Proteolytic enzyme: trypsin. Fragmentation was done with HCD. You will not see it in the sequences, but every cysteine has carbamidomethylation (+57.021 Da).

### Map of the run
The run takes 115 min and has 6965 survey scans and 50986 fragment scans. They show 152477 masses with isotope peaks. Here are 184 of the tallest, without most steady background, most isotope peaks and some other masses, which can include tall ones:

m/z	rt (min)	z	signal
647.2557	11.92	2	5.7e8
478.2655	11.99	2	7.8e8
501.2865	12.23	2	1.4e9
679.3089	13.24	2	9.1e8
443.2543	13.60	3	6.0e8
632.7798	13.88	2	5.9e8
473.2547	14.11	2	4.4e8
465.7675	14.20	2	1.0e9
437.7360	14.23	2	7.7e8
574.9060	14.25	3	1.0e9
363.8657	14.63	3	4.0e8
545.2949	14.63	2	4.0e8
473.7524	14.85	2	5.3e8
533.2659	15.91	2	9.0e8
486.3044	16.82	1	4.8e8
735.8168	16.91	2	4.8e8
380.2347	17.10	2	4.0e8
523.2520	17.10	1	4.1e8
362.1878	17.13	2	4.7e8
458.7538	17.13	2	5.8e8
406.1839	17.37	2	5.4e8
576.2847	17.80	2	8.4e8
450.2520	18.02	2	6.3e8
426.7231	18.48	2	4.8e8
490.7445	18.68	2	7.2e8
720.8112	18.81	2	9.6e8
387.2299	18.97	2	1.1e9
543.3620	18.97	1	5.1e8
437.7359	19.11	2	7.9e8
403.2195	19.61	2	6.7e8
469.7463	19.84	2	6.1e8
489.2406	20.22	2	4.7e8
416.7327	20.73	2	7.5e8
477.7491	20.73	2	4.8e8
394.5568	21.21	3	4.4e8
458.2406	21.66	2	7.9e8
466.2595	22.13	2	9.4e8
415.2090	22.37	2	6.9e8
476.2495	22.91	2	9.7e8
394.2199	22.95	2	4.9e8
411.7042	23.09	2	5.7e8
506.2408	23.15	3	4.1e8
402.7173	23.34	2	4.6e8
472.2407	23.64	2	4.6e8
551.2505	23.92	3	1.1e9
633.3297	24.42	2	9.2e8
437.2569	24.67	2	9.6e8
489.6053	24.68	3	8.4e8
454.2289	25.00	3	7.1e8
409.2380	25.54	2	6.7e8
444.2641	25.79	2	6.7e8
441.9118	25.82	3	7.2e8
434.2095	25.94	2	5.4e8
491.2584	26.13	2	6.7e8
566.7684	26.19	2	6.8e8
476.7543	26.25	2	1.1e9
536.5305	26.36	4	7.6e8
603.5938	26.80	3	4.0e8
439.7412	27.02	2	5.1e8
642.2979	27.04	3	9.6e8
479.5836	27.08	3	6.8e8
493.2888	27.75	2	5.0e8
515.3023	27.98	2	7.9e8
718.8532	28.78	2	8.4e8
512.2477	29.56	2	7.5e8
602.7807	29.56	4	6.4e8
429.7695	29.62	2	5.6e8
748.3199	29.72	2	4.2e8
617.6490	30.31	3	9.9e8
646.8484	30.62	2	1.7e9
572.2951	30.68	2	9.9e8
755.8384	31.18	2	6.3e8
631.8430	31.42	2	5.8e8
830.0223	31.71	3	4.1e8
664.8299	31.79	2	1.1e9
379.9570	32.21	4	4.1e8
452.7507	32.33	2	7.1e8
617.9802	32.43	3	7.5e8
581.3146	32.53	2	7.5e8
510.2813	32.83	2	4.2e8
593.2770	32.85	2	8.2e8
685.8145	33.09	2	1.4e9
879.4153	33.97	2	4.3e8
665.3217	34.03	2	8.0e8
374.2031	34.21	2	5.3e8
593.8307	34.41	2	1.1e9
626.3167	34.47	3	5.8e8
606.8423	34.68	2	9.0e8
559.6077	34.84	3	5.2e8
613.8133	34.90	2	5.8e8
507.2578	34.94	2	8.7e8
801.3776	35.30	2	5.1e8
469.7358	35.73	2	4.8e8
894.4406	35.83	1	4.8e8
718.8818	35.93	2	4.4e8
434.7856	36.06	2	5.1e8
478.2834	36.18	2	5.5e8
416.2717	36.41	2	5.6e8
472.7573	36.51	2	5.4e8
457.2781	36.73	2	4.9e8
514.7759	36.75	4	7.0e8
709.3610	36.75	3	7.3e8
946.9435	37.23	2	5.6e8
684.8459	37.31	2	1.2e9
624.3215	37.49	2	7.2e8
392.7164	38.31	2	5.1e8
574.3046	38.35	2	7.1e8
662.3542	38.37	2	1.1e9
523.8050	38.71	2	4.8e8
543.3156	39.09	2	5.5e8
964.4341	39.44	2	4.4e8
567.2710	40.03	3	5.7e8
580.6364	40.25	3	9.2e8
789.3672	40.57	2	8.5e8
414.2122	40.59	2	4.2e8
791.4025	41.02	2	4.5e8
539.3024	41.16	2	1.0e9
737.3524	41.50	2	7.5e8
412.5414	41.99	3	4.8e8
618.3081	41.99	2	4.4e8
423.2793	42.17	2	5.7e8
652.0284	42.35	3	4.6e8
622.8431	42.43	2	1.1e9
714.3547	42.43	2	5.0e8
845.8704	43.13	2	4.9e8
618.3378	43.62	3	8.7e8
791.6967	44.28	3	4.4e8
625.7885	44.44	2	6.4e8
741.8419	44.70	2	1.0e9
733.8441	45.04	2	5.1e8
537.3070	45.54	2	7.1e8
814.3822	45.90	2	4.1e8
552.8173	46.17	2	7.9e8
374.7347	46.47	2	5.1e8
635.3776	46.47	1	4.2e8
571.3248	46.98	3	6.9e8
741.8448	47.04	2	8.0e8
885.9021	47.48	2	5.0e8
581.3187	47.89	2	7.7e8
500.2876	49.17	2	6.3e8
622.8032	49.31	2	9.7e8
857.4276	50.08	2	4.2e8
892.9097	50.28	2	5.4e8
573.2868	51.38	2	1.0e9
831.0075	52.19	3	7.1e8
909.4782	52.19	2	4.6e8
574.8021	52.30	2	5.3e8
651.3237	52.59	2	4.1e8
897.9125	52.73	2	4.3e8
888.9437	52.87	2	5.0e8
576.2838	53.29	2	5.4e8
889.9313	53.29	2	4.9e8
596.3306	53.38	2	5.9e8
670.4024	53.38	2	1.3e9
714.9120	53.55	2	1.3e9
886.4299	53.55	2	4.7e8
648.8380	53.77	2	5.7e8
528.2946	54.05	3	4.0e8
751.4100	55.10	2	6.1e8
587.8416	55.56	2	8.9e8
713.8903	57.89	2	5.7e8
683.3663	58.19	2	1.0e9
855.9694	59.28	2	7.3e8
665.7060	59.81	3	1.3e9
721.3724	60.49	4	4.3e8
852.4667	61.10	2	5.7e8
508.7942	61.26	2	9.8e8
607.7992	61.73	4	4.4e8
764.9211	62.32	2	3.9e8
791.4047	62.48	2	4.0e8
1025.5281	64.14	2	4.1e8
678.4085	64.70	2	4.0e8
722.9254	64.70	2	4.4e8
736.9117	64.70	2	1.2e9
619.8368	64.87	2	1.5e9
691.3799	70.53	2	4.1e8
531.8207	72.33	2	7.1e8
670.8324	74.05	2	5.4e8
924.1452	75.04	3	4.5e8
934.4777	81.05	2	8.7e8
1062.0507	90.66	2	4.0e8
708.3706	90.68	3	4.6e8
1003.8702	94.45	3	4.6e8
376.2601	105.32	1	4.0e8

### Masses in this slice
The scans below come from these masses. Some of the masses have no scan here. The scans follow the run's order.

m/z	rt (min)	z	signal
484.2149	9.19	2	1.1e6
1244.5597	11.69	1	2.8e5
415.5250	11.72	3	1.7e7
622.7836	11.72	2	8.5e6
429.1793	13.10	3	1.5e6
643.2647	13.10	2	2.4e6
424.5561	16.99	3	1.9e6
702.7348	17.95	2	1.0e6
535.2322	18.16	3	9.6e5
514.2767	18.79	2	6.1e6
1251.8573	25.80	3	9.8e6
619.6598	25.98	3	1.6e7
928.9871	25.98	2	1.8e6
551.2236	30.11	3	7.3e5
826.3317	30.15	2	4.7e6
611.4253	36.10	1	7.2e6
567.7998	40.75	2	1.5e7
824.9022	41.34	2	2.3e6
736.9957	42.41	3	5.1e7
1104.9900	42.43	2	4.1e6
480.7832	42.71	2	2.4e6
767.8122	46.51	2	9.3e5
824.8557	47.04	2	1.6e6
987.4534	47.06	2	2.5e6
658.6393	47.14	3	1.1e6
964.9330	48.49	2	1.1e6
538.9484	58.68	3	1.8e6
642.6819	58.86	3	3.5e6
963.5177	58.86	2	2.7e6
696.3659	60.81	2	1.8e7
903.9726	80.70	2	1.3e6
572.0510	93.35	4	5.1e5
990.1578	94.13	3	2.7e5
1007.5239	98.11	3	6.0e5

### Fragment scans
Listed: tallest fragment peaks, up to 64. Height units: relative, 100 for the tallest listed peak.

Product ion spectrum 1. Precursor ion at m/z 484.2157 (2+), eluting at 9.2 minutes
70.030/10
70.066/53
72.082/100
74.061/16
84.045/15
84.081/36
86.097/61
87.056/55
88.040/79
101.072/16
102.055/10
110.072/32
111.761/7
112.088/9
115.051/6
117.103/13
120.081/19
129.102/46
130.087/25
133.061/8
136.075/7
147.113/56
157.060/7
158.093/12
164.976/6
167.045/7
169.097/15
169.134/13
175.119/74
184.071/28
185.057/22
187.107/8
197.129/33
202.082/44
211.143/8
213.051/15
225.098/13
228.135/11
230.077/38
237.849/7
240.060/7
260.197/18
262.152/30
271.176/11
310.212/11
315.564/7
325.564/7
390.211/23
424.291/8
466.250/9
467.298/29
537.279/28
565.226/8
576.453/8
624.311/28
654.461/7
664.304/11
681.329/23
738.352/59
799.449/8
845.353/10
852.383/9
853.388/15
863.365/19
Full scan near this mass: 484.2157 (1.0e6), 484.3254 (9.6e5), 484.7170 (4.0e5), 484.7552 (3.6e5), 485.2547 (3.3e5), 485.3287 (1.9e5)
Assignments:
y1	175.119
y2	262.152
y3	390.211
y4	537.279
y5	624.311
y6	681.329
y7	738.352
y8	853.388
b2	230.077
y1-NH3	158.093
y6-NH3	664.304
b2-NH3	213.051
a1	87.056
a2	202.082
imm(Q-NH3)	84.045
imm(D)	88.040
imm(Q)	101.072
imm(R-NH3)	112.088
imm(F)	120.081
Call: NDGGSFQSR
Assignment confidence: 99%
Runners-up: none

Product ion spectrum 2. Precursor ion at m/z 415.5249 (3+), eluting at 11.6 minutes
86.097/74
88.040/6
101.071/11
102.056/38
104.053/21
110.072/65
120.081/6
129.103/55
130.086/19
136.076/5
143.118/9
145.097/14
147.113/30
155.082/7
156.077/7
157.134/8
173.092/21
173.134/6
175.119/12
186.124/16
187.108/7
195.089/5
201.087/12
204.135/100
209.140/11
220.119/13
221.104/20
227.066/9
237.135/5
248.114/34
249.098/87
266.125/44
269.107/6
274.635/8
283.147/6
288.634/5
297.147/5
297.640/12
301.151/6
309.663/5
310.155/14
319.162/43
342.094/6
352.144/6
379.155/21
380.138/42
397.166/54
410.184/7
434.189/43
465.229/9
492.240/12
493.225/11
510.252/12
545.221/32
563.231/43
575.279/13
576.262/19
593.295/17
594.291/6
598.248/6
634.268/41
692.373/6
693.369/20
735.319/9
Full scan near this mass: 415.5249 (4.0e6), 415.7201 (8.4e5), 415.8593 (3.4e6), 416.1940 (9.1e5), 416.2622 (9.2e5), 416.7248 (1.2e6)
Assignments:
y1	147.113
y2	204.135
y3	319.162
y4	434.189
y5	563.231
y6	634.268
y7	735.319
b2	266.125
b3	397.166
b4	510.252
y1-H2O	129.103
y1-NH3	130.086
y2-H2O	186.124
y2-NH3	187.108
y3-H2O	301.151
y5-H2O	545.221
b2-H2O	248.114
b2-NH3	249.098
b3-H2O	379.155
b3-NH3	380.138
b4-H2O	492.240
b4-NH3	493.225
b5-H2O++	297.147
b5-NH3++	297.640
a1	101.071
internal TA-CO	145.097
internal TA-H2O	155.082
internal TA	173.092
internal AE	201.087
internal HM	269.107
imm(L/I)	86.097
imm(D)	88.040
imm(E)	102.056
imm(M)	104.053
imm(H)	110.072
Call: QHMLTAEDDGK
Assignment confidence: 99%
Runners-up: none

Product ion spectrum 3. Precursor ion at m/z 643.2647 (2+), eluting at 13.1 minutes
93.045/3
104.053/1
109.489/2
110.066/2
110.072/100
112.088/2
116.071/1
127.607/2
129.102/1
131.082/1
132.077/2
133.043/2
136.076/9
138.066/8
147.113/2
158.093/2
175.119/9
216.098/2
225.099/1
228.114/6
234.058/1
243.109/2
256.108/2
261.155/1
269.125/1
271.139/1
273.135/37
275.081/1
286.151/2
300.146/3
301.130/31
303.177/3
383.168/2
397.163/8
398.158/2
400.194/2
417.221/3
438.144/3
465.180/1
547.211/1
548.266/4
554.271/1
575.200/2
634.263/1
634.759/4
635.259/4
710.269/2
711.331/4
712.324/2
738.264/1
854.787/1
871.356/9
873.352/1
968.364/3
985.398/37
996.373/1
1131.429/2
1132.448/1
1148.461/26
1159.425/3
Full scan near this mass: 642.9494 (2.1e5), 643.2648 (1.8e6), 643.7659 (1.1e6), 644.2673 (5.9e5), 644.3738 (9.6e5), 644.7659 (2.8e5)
Assignments:
y1	175.119
y2	303.177
y3	417.221
y4	548.266
y5	711.331
y6	871.356
y7	985.398
y8	1148.461
b2	301.130
b4	575.200
b5	738.264
y1-NH3	158.093
y2-NH3	286.151
y3-NH3	400.194
y7-NH3	968.364
y8-NH3	1131.429
b3-H2O	397.163
a2	273.135
a4	547.211
a5	710.269
prec-H2O++	634.263
internal NQ	243.109
internal NC	275.081
internal YNC	438.144
imm(M)	104.053
imm(H)	110.072
imm(R-NH3)	112.088
imm(C(cam))	133.043
imm(Y)	136.076
Call: HYNCYMNQR
Assignment confidence: 99%
Runners-up: none

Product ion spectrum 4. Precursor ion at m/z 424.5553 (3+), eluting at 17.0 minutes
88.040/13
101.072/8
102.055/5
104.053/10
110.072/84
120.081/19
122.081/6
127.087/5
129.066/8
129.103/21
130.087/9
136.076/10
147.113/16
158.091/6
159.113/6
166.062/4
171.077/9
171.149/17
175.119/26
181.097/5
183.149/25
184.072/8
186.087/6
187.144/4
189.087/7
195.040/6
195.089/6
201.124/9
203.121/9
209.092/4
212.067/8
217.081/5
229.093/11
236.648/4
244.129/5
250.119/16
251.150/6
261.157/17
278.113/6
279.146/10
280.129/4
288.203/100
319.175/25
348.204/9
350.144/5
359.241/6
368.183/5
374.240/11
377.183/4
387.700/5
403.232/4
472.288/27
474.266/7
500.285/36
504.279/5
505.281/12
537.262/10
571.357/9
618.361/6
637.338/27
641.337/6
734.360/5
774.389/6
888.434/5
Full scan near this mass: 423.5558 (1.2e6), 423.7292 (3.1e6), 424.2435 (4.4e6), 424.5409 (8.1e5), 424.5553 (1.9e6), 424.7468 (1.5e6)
Assignments:
y1	175.119
y3	359.241
y4	474.266
y5	637.338
y5++	319.175
y6	774.389
y6++	387.700
y7	888.434
y9++	537.262
y1-NH3	158.091
a2	171.149
imm(D)	88.040
imm(Q)	101.072
imm(H)	110.072
imm(Y)	136.076
Call: VVGQNHYDIAR
Assignment confidence: 99%
Runners-up: none

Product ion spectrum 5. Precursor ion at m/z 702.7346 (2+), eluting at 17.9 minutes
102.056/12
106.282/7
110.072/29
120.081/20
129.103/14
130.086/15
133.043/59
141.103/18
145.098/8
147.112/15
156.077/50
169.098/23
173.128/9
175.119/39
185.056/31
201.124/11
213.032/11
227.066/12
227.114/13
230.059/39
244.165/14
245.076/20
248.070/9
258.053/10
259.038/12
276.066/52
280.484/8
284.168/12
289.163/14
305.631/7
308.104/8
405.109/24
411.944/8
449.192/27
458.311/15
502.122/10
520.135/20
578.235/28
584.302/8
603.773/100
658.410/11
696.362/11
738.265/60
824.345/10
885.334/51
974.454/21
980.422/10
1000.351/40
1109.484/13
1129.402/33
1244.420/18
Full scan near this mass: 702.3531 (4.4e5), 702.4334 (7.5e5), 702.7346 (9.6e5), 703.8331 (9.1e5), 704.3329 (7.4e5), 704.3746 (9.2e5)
Assignments:
y1	175.119
y2	289.163
y3	449.192
y4	578.235
y5	738.265
y6	885.334
y7	1000.351
y8	1129.402
y9	1244.420
b2	276.066
b3	405.109
b4	520.135
b2-H2O	258.053
b4-H2O	502.122
a1	133.043
a2	248.070
internal DE-H2O	227.066
internal DE	245.076
internal FC	308.104
imm(E)	102.056
imm(F)	120.081
Call: CDEDFCECNR
Assignment confidence: 99%
Runners-up: none

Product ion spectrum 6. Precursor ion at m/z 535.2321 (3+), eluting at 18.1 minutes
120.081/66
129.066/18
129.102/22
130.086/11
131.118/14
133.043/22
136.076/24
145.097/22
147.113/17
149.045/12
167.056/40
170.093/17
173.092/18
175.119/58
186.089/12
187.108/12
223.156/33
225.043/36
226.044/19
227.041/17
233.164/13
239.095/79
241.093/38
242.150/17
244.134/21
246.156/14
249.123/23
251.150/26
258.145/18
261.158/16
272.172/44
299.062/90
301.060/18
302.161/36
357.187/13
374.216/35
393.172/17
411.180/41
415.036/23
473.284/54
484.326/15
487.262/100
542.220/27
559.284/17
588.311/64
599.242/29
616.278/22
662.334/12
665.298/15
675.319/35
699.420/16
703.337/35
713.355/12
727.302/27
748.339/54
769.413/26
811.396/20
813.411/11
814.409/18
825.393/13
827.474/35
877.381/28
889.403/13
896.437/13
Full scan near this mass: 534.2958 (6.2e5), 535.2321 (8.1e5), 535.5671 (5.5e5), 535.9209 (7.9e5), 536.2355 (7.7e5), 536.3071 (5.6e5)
Assignments:
y1	175.119
y2	246.156
y3	374.216
y4	473.284
y5	588.311
y6	748.339
y7	877.381
b2	251.150
b3	411.180
b4	542.220
b5	599.242
b6	727.302
y3-NH3	357.187
b3-H2O	393.172
a2	223.156
imm(C(cam))	133.043
Call: HICMGQECDVQAR
Assignment confidence: 99%
Runners-up: none

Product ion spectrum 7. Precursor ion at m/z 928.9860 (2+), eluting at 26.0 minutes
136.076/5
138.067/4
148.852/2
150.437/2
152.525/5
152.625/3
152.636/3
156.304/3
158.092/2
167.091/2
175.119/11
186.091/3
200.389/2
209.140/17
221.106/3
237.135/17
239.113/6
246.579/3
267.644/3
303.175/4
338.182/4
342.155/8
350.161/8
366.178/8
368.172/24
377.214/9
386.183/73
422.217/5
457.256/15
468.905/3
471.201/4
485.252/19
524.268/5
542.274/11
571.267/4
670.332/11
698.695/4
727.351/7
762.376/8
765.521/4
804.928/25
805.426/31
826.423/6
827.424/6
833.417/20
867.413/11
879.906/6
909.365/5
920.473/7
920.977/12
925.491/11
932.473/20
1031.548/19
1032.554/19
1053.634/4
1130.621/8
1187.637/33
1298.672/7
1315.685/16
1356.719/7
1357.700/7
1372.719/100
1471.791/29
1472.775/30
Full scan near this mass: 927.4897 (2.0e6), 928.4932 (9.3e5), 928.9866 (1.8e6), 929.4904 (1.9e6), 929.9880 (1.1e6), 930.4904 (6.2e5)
Assignments:
y1	175.119
y3	377.214
y6	762.376
y7	833.417
y8	932.473
y9	1031.548
y10	1130.621
y11	1187.637
y13	1372.719
y14	1471.791
y15++	804.928
b3	386.183
b4	485.252
b5	542.274
b6	670.332
b7	727.351
b8	826.423
b9	925.491
y1-NH3	158.092
y12-NH3	1298.672
b3-H2O	368.172
b5-H2O	524.268
a4	457.256
prec-NH3++	920.473
internal HV-CO	209.140
internal TH-H2O	221.106
internal HV	237.135
internal TH	239.113
internal THV	338.182
internal HVGQ	422.217
y15++ isotope	805.426
b8 isotope	827.424
prec-NH3++ isotope	920.977
y9 isotope	1032.554
Call: FTHVGQGVVVAQQETTR
Assignment confidence: 99%
Runners-up: none

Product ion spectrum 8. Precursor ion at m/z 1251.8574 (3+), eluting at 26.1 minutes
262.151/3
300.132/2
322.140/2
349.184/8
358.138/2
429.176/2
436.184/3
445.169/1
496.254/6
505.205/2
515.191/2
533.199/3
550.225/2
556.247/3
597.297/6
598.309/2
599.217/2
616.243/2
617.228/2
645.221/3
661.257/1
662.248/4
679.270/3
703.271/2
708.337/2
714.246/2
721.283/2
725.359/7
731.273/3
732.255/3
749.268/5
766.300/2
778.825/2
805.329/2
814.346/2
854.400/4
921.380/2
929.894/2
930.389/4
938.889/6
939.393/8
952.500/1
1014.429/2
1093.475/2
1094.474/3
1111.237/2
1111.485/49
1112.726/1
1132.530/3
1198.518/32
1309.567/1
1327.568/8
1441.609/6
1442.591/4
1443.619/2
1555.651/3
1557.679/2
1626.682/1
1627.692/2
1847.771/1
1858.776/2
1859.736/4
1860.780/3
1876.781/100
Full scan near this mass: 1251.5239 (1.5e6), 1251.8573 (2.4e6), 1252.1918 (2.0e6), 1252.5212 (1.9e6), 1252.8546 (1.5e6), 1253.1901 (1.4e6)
Assignments: none made
Call: none found

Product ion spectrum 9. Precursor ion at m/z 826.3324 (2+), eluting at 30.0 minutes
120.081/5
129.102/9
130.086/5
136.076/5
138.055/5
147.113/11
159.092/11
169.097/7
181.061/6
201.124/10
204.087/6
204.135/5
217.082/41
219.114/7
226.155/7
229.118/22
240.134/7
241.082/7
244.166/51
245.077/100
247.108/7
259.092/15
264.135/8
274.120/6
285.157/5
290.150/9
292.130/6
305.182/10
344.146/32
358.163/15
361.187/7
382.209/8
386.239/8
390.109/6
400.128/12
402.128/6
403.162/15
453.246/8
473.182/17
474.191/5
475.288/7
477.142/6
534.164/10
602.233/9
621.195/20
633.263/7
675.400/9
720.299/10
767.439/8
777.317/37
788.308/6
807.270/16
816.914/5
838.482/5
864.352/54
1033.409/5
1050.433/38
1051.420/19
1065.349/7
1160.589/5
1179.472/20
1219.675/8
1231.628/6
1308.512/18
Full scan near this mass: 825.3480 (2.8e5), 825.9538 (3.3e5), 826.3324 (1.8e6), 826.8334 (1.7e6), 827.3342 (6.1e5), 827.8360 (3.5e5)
Assignments:
y1	147.113
y2	244.166
y5	633.263
y6	720.299
y7	777.317
y8	864.352
y9	1050.433
y10	1179.472
y11	1308.512
b2	245.077
b3	344.146
b5	602.233
b6	788.308
y1-H2O	129.102
y1-NH3	130.086
y2-H2O	226.155
y9-NH3	1033.409
a2	217.082
internal EV-CO	201.124
internal EV	229.118
internal EE-H2O	241.082
internal EE	259.092
internal WS	274.120
internal EVE	358.163
internal CND	390.109
internal EWS	403.162
internal SCND	477.142
imm(W)	159.092
Call: DEVEEWSGSCNDPK
Assignment confidence: 99%
Runners-up: none
Probably mixed in: FAAAAPAAAAAPAAAAPAAK, charge 2, m/z 825.95; its peaks: b2 219.114, b3 290.150, b4 361.187, y4 386.239, y9 767.439, y10 838.482, y15 1219.675

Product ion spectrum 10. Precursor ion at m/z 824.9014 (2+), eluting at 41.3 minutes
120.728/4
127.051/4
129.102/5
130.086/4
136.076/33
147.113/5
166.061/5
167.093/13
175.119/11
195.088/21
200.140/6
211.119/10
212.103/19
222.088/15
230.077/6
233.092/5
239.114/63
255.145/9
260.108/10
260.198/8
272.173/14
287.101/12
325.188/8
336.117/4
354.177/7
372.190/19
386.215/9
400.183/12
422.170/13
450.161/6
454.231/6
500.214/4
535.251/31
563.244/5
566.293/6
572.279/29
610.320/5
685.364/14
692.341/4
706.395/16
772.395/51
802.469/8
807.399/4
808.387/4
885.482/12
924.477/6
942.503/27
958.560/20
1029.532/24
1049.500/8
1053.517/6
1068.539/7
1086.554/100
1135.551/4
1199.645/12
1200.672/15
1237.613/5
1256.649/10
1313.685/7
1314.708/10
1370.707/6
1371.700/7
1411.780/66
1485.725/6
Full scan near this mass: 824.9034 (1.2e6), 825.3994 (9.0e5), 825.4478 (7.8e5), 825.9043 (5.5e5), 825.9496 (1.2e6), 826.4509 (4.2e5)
Assignments:
y1	175.119
y2	272.173
y3	386.215
y5	572.279
y6	685.364
y7	772.395
y8	885.482
y9	942.503
y10	1029.532
y11	1086.554
y12	1199.645
y13	1256.649
y14	1313.685
y15	1370.707
y16	1485.725
b3	336.117
b5	450.161
b6	563.244
y2-NH3	255.145
y11-H2O	1068.539
a5	422.170
a6	535.251
internal NP	212.103
internal N(deam)GG	230.077
internal N(deam)GGG	287.101
imm(Y)	136.076
y15 isotope	1371.700
Call: YN(deam)GGGIGSGISIGENPR
Assignment confidence: 98%
Runners-up: none

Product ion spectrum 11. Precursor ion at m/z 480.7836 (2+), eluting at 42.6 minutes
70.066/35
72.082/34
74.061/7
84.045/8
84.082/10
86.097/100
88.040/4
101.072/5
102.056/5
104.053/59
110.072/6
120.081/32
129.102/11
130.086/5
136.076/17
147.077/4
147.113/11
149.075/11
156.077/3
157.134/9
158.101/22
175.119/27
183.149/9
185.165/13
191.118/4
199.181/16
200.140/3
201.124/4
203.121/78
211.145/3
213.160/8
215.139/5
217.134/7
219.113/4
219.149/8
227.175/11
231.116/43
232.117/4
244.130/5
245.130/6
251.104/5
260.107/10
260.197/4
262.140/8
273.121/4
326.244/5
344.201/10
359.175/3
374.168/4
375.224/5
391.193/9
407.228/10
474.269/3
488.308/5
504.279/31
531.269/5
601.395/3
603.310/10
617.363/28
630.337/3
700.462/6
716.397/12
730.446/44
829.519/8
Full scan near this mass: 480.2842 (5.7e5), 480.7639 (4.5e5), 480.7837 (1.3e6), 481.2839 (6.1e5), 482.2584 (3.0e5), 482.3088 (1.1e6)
Assignments:
y1	175.119
y3	391.193
y4	504.279
y5	617.363
y6	730.446
y7	829.519
b2	231.116
b3	344.201
y2-NH3	273.121
y3-NH3	374.168
y4-NH3++	244.130
a2	203.121
internal VL-CO	185.165
internal LI-CO	199.181
internal VL	213.160
internal IT	215.139
internal LI	227.175
internal VLI	326.244
imm(V)	72.082
imm(T)	74.061
imm(L/I)	86.097
imm(D)	88.040
imm(M)	104.053
b2 isotope	232.117
Call: MVLIITDR
Assignment confidence: 99%
Runners-up: none

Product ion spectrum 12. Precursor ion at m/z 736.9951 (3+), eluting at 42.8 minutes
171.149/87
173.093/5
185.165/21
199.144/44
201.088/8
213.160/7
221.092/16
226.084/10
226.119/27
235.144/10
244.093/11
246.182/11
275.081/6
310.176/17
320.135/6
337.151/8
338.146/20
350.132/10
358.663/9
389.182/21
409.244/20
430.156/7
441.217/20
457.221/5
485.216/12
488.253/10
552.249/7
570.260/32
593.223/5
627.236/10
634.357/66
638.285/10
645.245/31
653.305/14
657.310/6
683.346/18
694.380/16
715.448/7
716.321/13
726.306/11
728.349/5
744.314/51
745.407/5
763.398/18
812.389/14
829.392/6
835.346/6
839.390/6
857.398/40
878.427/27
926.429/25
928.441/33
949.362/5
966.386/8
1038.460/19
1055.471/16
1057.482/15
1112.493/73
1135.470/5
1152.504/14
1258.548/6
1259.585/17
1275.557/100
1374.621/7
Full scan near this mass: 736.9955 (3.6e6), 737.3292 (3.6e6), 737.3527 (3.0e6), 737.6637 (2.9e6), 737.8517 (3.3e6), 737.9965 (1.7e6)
Assignments:
y2	246.182
y3	409.244
y5	634.357
y6	763.398
y7	878.427
y8	1038.460
y9	1152.504
b2	201.088
b3	338.146
b4	485.216
b5	645.245
b6	744.314
b7	857.398
b8	928.441
b9	1057.482
y9-NH3	1135.470
b3-H2O	320.135
b5-H2O	627.236
b6-H2O	726.306
b7-H2O	839.390
a2	173.093
a4	457.221
a6	716.321
internal PQY	389.182
internal PQYV	488.253
Call: EAHFCVLAENCDEPQYVK
Assignment confidence: 99%
Runners-up: none

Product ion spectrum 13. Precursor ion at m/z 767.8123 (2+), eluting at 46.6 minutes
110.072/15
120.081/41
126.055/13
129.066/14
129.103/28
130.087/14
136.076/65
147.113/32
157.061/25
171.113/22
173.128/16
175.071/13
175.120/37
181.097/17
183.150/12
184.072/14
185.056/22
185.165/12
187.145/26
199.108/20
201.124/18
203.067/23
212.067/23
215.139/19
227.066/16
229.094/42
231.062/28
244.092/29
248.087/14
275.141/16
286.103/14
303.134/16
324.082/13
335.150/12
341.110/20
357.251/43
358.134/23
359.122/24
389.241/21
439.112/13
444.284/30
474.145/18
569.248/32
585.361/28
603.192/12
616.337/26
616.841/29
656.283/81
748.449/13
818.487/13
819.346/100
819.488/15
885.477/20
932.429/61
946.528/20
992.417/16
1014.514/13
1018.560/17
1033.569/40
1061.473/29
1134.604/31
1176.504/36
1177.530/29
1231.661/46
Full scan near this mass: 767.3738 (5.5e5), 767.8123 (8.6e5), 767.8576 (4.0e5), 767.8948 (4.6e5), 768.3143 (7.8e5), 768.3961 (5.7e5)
Assignments:
y1	175.120
y2	335.150
y4	569.248
y5	656.283
y6	819.346
y7	932.429
y8	1061.473
y9	1176.504
b2	231.062
b3	359.122
b4	474.145
b5	603.192
b3-H2O	341.110
a2	203.067
imm(F)	120.081
imm(Y)	136.076
Call: DDQDELYSSFCR
Assignment confidence: 99%
Runners-up: none

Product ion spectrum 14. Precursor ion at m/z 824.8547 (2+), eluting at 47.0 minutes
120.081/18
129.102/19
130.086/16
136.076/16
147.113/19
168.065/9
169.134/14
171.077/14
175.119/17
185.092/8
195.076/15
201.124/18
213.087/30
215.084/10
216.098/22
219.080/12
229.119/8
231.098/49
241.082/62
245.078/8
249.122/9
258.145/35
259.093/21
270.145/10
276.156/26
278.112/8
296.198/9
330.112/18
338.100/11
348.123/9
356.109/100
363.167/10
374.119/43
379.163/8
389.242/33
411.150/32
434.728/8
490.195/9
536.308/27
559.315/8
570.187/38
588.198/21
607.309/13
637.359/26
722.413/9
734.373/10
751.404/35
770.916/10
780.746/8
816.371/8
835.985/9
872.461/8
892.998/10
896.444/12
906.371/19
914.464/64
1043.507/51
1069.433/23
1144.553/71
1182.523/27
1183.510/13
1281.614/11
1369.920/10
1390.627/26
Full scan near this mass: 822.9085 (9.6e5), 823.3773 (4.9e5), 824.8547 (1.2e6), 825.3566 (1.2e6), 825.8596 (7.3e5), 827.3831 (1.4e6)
Assignments:
y1	147.113
y2	276.156
y3	389.242
y4	536.308
y5	637.359
y6	751.404
y7	914.464
y8	1043.507
y9	1144.553
y11	1390.627
b2	259.093
b3	374.119
y1-H2O	129.102
y1-NH3	130.086
y2-H2O	258.145
y6-NH3	734.373
y7-H2O	896.444
b2-H2O	241.082
b3-H2O	356.109
b5-H2O	588.198
a2	231.098
internal NT	216.098
internal ED	245.078
internal TF	249.122
internal YN	278.112
internal DMT-H2O	330.112
internal DMT	348.123
internal NTF	363.167
internal YNT	379.163
imm(F)	120.081
imm(Y)	136.076
Call: EEDMTEYNTFIEK
Assignment confidence: 99%
Runners-up: none

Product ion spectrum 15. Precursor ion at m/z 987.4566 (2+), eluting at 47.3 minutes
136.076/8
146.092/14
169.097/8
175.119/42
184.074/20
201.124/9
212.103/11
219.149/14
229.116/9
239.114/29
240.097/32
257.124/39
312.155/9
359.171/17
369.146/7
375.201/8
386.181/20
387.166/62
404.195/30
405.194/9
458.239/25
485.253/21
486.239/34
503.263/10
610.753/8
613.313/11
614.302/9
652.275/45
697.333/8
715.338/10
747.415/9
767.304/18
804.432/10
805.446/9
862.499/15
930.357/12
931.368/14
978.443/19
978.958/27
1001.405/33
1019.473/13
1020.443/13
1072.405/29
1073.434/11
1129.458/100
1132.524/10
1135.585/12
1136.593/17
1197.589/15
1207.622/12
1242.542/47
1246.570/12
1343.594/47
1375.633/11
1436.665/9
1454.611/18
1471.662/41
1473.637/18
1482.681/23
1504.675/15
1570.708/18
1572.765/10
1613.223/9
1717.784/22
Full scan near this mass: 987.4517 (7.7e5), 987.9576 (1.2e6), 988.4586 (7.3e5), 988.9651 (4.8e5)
Assignments:
y1	175.119
y5	652.275
y6	767.304
y7	930.357
y8	1001.405
y10	1129.458
y11	1242.542
y12	1343.594
y13	1471.662
y14	1570.708
y15	1717.784
b2	257.124
b3	404.195
b4	503.263
b11	1207.622
y13-NH3	1454.611
b2-H2O	239.114
b2-NH3	240.097
b3-H2O	386.181
b3-NH3	387.166
b4-H2O	485.253
b4-NH3	486.239
b5-H2O	613.313
b5-NH3	614.302
b6-NH3	715.338
prec-H2O++	978.443
prec-NH3++	978.958
internal QFV	375.201
imm(Y)	136.076
y7 isotope	931.368
Call: QQFVQTLGAAYDTCTDR
Assignment confidence: 99%
Runners-up: none

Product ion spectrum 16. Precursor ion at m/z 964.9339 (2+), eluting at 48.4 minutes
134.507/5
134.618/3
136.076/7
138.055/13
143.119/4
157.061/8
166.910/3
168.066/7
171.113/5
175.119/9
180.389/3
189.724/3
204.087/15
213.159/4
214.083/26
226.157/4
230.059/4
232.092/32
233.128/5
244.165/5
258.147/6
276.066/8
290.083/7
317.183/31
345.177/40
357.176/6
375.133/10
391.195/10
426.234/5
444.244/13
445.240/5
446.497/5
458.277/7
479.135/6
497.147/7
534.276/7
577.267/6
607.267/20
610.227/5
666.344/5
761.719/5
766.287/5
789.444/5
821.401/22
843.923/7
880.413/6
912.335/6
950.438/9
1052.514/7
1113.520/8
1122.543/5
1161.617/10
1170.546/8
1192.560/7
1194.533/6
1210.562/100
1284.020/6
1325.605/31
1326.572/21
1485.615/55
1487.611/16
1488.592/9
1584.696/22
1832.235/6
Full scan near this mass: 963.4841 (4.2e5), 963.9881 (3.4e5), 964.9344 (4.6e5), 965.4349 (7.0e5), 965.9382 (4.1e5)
Assignments:
y1	175.119
y3	391.195
y5	607.267
y7	821.401
y8	950.438
y9	1113.520
y10	1210.562
y11	1325.605
y12	1485.615
y13	1584.696
b3	232.092
b4	345.177
b5	444.244
y10-H2O	1192.560
b2-H2O	157.061
b3-H2O	214.083
b5-H2O	426.234
a4	317.183
internal GL-CO	143.119
internal GL	171.113
internal LV	213.159
internal SGL	258.147
internal CD	276.066
internal VCD	375.133
imm(Y)	136.076
Call: SSGLVCDPYETLSESER
Assignment confidence: 99%
Runners-up: none

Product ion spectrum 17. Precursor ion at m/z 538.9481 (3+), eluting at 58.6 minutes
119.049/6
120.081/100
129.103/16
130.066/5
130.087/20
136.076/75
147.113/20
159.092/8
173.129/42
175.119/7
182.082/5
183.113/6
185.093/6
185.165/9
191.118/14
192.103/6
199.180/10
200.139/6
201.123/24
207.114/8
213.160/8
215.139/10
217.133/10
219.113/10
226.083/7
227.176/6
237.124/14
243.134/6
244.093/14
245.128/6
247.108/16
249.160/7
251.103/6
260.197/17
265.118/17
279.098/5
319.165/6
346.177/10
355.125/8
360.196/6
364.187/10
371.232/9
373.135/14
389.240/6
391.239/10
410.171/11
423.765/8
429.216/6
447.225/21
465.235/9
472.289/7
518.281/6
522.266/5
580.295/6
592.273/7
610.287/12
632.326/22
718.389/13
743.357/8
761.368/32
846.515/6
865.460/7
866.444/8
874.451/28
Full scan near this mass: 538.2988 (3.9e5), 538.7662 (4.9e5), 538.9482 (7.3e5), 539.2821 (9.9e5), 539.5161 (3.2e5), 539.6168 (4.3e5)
Assignments:
y1	147.113
y2	260.197
y3	389.240
y4	518.281
y5	632.326
y6	761.368
y7	874.451
b2	201.123
b3	364.187
b4	465.235
y1-H2O	129.103
y1-NH3	130.087
y3-H2O	371.232
y6-H2O	743.357
y7-NH3++	429.216
b2-H2O	183.113
b3-H2O	346.177
b4-H2O	447.225
b5-H2O	610.287
a2	173.129
internal IL-CO	199.180
internal LE-CO	215.139
internal EN-H2O	226.083
internal IL	227.176
internal YT-CO	237.124
internal LE	243.134
internal EN	244.093
internal YT-H2O	247.108
internal YT	265.118
internal ENE-H2O	355.125
internal ENE	373.135
imm(Y)	136.076
Call: TVYTYILENEELK
Assignment confidence: 99%
Runners-up: none

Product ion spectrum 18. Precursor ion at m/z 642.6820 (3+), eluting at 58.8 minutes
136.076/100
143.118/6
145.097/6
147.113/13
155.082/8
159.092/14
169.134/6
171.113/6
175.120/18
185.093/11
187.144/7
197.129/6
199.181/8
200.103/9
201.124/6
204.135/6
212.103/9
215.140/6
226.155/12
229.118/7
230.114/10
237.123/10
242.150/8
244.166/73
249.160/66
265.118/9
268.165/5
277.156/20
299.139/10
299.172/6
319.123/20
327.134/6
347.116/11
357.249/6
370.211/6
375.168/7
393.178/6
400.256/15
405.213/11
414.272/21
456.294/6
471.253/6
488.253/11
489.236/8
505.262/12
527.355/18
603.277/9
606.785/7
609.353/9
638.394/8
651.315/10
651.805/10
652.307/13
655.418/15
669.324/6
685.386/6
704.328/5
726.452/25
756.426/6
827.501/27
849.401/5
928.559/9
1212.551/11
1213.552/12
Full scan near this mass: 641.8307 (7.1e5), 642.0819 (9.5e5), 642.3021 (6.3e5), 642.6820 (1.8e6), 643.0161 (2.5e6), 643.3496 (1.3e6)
Assignments:
y1	147.113
y2	244.166
y3	357.249
y4	414.272
y5	527.355
y6	655.418
y7	726.452
y8	827.501
b2	277.156
b3	405.213
b5	669.324
y2-H2O	226.155
y6-NH3	638.394
b4-H2O	488.253
b4-NH3	489.236
b5-H2O	651.315
a2	249.160
internal IG-CO	143.118
internal IG	171.113
internal AQ	200.103
internal LD-CO	201.124
internal QT-H2O	212.103
internal LD	229.118
internal QT	230.114
internal TY-CO	237.123
internal IQ	242.150
internal TY	265.118
internal GLP	268.165
internal QIG	299.172
internal AQIG	370.211
internal QTY-H2O	375.168
internal QTY	393.178
imm(Y)	136.076
Call: YIQTYLDTTTAQIGLPK
Assignment confidence: 99%
Runners-up: none

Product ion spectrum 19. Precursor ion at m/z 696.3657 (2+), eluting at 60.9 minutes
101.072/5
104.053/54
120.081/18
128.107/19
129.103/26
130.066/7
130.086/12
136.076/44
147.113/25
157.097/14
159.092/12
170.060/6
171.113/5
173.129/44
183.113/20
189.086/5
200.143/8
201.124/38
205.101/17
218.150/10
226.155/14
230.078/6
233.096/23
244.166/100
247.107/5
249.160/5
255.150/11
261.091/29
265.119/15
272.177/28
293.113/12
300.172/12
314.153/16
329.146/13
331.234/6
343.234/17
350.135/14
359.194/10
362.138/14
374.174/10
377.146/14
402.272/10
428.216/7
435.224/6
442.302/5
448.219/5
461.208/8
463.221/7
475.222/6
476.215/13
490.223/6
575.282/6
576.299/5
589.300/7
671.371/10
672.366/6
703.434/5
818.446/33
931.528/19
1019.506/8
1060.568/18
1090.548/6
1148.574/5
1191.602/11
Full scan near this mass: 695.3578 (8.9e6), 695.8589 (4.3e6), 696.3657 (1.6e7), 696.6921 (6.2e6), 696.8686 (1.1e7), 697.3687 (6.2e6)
Assignments:
y1	147.113
y2	244.166
y3	343.234
y4	442.302
y6	671.371
y7	818.446
y8	931.528
y9	1060.568
y10	1191.602
b2	201.124
b4	461.208
b10	1148.574
y1-H2O	129.103
y1-NH3	130.086
y2-H2O	226.155
b2-H2O	183.113
b3-H2O	314.153
a2	173.129
internal TM-CO	205.101
internal ND	230.078
internal TM	233.096
internal ME	261.091
internal NDV	329.146
internal TME	362.138
internal MEL	374.174
internal FND	377.146
internal NDVV	428.216
internal TMEL	475.222
internal FNDV	476.215
imm(M)	104.053
imm(F)	120.081
Call: VTMELFNDVVPK
Assignment confidence: 99%
Runners-up: none

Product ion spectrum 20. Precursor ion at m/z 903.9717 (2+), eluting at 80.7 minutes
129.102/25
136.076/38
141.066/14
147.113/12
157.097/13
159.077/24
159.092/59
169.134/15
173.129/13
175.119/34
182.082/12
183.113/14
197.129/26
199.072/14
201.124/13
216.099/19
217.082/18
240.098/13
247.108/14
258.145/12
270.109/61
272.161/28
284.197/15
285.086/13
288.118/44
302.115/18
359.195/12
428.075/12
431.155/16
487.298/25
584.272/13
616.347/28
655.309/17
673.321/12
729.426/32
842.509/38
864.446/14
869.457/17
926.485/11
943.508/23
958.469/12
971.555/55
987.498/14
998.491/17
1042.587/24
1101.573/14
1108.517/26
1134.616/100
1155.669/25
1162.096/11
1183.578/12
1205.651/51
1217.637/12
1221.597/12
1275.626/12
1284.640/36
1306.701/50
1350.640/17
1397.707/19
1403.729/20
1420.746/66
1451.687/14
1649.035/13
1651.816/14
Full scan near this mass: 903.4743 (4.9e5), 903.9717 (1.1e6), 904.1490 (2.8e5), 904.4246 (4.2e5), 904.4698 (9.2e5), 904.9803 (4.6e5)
Assignments:
y1	175.119
y4	487.298
y5	616.347
y6	729.426
y7	842.509
y8	971.555
y9	1134.616
y10	1205.651
y11	1306.701
y12	1420.746
b2	159.077
b3	288.118
b7	673.321
y12-NH3	1403.729
b2-H2O	141.066
b3-H2O	270.109
b6-H2O	584.272
b7-H2O	655.309
internal SE-H2O	199.072
internal NT	216.099
internal SE	217.082
imm(Y)	136.076
Call: ASEVNTAYEIIEQLAR
Assignment confidence: 99%
Runners-up: none

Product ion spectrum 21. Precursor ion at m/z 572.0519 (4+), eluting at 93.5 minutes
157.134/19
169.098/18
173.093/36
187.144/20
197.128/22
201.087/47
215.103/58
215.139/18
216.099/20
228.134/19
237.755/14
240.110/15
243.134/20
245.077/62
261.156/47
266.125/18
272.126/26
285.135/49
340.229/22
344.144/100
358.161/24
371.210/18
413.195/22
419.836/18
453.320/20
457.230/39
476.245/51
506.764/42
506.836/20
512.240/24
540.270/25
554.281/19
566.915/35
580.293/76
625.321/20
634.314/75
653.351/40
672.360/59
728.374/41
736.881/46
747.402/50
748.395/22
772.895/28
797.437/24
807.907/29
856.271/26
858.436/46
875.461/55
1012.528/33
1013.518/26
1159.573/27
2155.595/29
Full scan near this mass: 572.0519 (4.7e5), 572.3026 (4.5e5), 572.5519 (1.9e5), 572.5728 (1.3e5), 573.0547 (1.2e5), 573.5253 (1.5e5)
Assignments:
y2	261.156
y4	476.245
y6	634.314
y7	747.402
y8	875.461
y9	1012.528
y9++	506.764
y10	1159.573
y10++	580.293
y12++	672.360
y13++	736.881
y15++	807.907
y16++	858.436
b2	215.103
b3	344.144
b4	457.230
b10	1013.518
y13-NH3++	728.374
b6-H2O	653.351
internal TA	173.093
internal LT-CO	187.144
internal LT-H2O	197.128
internal AE	201.087
internal LT	215.139
internal SQ	216.099
internal EI	243.134
internal DE	245.077
internal HQ	266.125
internal AAE	272.126
internal FH	285.135
internal DEI	358.161
internal FHQ	413.195
Call: VDEILTAAEAIFHQLSASQNK
Assignment confidence: 99%
Runners-up: none

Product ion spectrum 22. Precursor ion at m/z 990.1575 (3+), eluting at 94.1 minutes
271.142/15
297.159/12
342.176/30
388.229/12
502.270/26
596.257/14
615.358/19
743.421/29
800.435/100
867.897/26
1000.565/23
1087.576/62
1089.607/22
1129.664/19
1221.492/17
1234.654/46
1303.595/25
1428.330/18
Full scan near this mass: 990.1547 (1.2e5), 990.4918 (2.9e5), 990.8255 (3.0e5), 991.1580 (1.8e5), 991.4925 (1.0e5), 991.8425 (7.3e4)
Assignments:
y3	388.229
y4	502.270
y5	615.358
y6	743.421
y7	800.435
y9	1000.565
y10	1087.576
y11	1234.654
b3	271.142
b4	342.176
b12	1303.595
Call: VGNAPFQTTEEELGNFFSSIGQINNVR
Assignment confidence: 90%
Runners-up: none

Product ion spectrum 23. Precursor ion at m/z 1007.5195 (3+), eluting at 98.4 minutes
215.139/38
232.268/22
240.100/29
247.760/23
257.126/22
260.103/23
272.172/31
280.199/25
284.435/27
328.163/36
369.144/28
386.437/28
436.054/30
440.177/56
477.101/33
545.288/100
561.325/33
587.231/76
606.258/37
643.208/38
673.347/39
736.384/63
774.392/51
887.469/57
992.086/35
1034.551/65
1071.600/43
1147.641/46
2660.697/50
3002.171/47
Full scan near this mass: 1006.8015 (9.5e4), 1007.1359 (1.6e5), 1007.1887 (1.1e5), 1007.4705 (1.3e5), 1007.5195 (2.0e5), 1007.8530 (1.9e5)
Assignments:
y4	545.288
y5	673.347
y6	774.392
y7	887.469
y9	1071.600
Call: ATDSNLDSVSLAYQQILELALTQPCLR picked at isotope +1
Assignment confidence: 50%
Runners-up: ATDSN(deam)LDSVSLAYQQILELALTQPCLR (5%)
A deamidated peptide is hard to tell from a heavier isotope of the unmodified one.

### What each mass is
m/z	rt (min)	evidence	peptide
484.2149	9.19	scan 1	NDGGSFQSR
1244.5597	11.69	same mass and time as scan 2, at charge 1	QHMLTAEDDGK
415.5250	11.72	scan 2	QHMLTAEDDGK
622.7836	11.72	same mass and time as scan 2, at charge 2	QHMLTAEDDGK
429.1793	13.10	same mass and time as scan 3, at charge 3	HYNCYMNQR
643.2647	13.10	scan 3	HYNCYMNQR
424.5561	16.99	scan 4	VVGQNHYDIAR
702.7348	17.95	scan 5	CDEDFCECNR
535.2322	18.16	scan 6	HICMGQECDVQAR
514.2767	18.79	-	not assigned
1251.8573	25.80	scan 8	not assigned
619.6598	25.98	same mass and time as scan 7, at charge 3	FTHVGQGVVVAQQETTR
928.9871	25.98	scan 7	FTHVGQGVVVAQQETTR
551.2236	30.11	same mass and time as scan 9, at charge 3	DEVEEWSGSCNDPK
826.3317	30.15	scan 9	DEVEEWSGSCNDPK
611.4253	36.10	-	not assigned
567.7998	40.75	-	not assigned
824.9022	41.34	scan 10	YN(deam)GGGIGSGISIGENPR
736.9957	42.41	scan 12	EAHFCVLAENCDEPQYVK
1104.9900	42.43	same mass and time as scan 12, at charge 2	EAHFCVLAENCDEPQYVK
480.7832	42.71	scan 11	MVLIITDR
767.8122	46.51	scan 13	DDQDELYSSFCR
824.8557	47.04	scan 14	EEDMTEYNTFIEK
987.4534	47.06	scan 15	QQFVQTLGAAYDTCTDR
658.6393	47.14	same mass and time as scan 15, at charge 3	QQFVQTLGAAYDTCTDR
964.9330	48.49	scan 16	SSGLVCDPYETLSESER
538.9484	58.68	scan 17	TVYTYILENEELK
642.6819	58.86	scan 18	YIQTYLDTTTAQIGLPK
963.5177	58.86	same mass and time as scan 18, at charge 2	YIQTYLDTTTAQIGLPK
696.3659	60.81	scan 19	VTMELFNDVVPK
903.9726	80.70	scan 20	ASEVNTAYEIIEQLAR
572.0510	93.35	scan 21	VDEILTAAEAIFHQLSASQNK
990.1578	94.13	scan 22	VGNAPFQTTEEELGNFFSSIGQINNVR
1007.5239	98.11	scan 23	ATDSNLDSVSLAYQQILELALTQPCLR picked at isotope +1 (only a guess)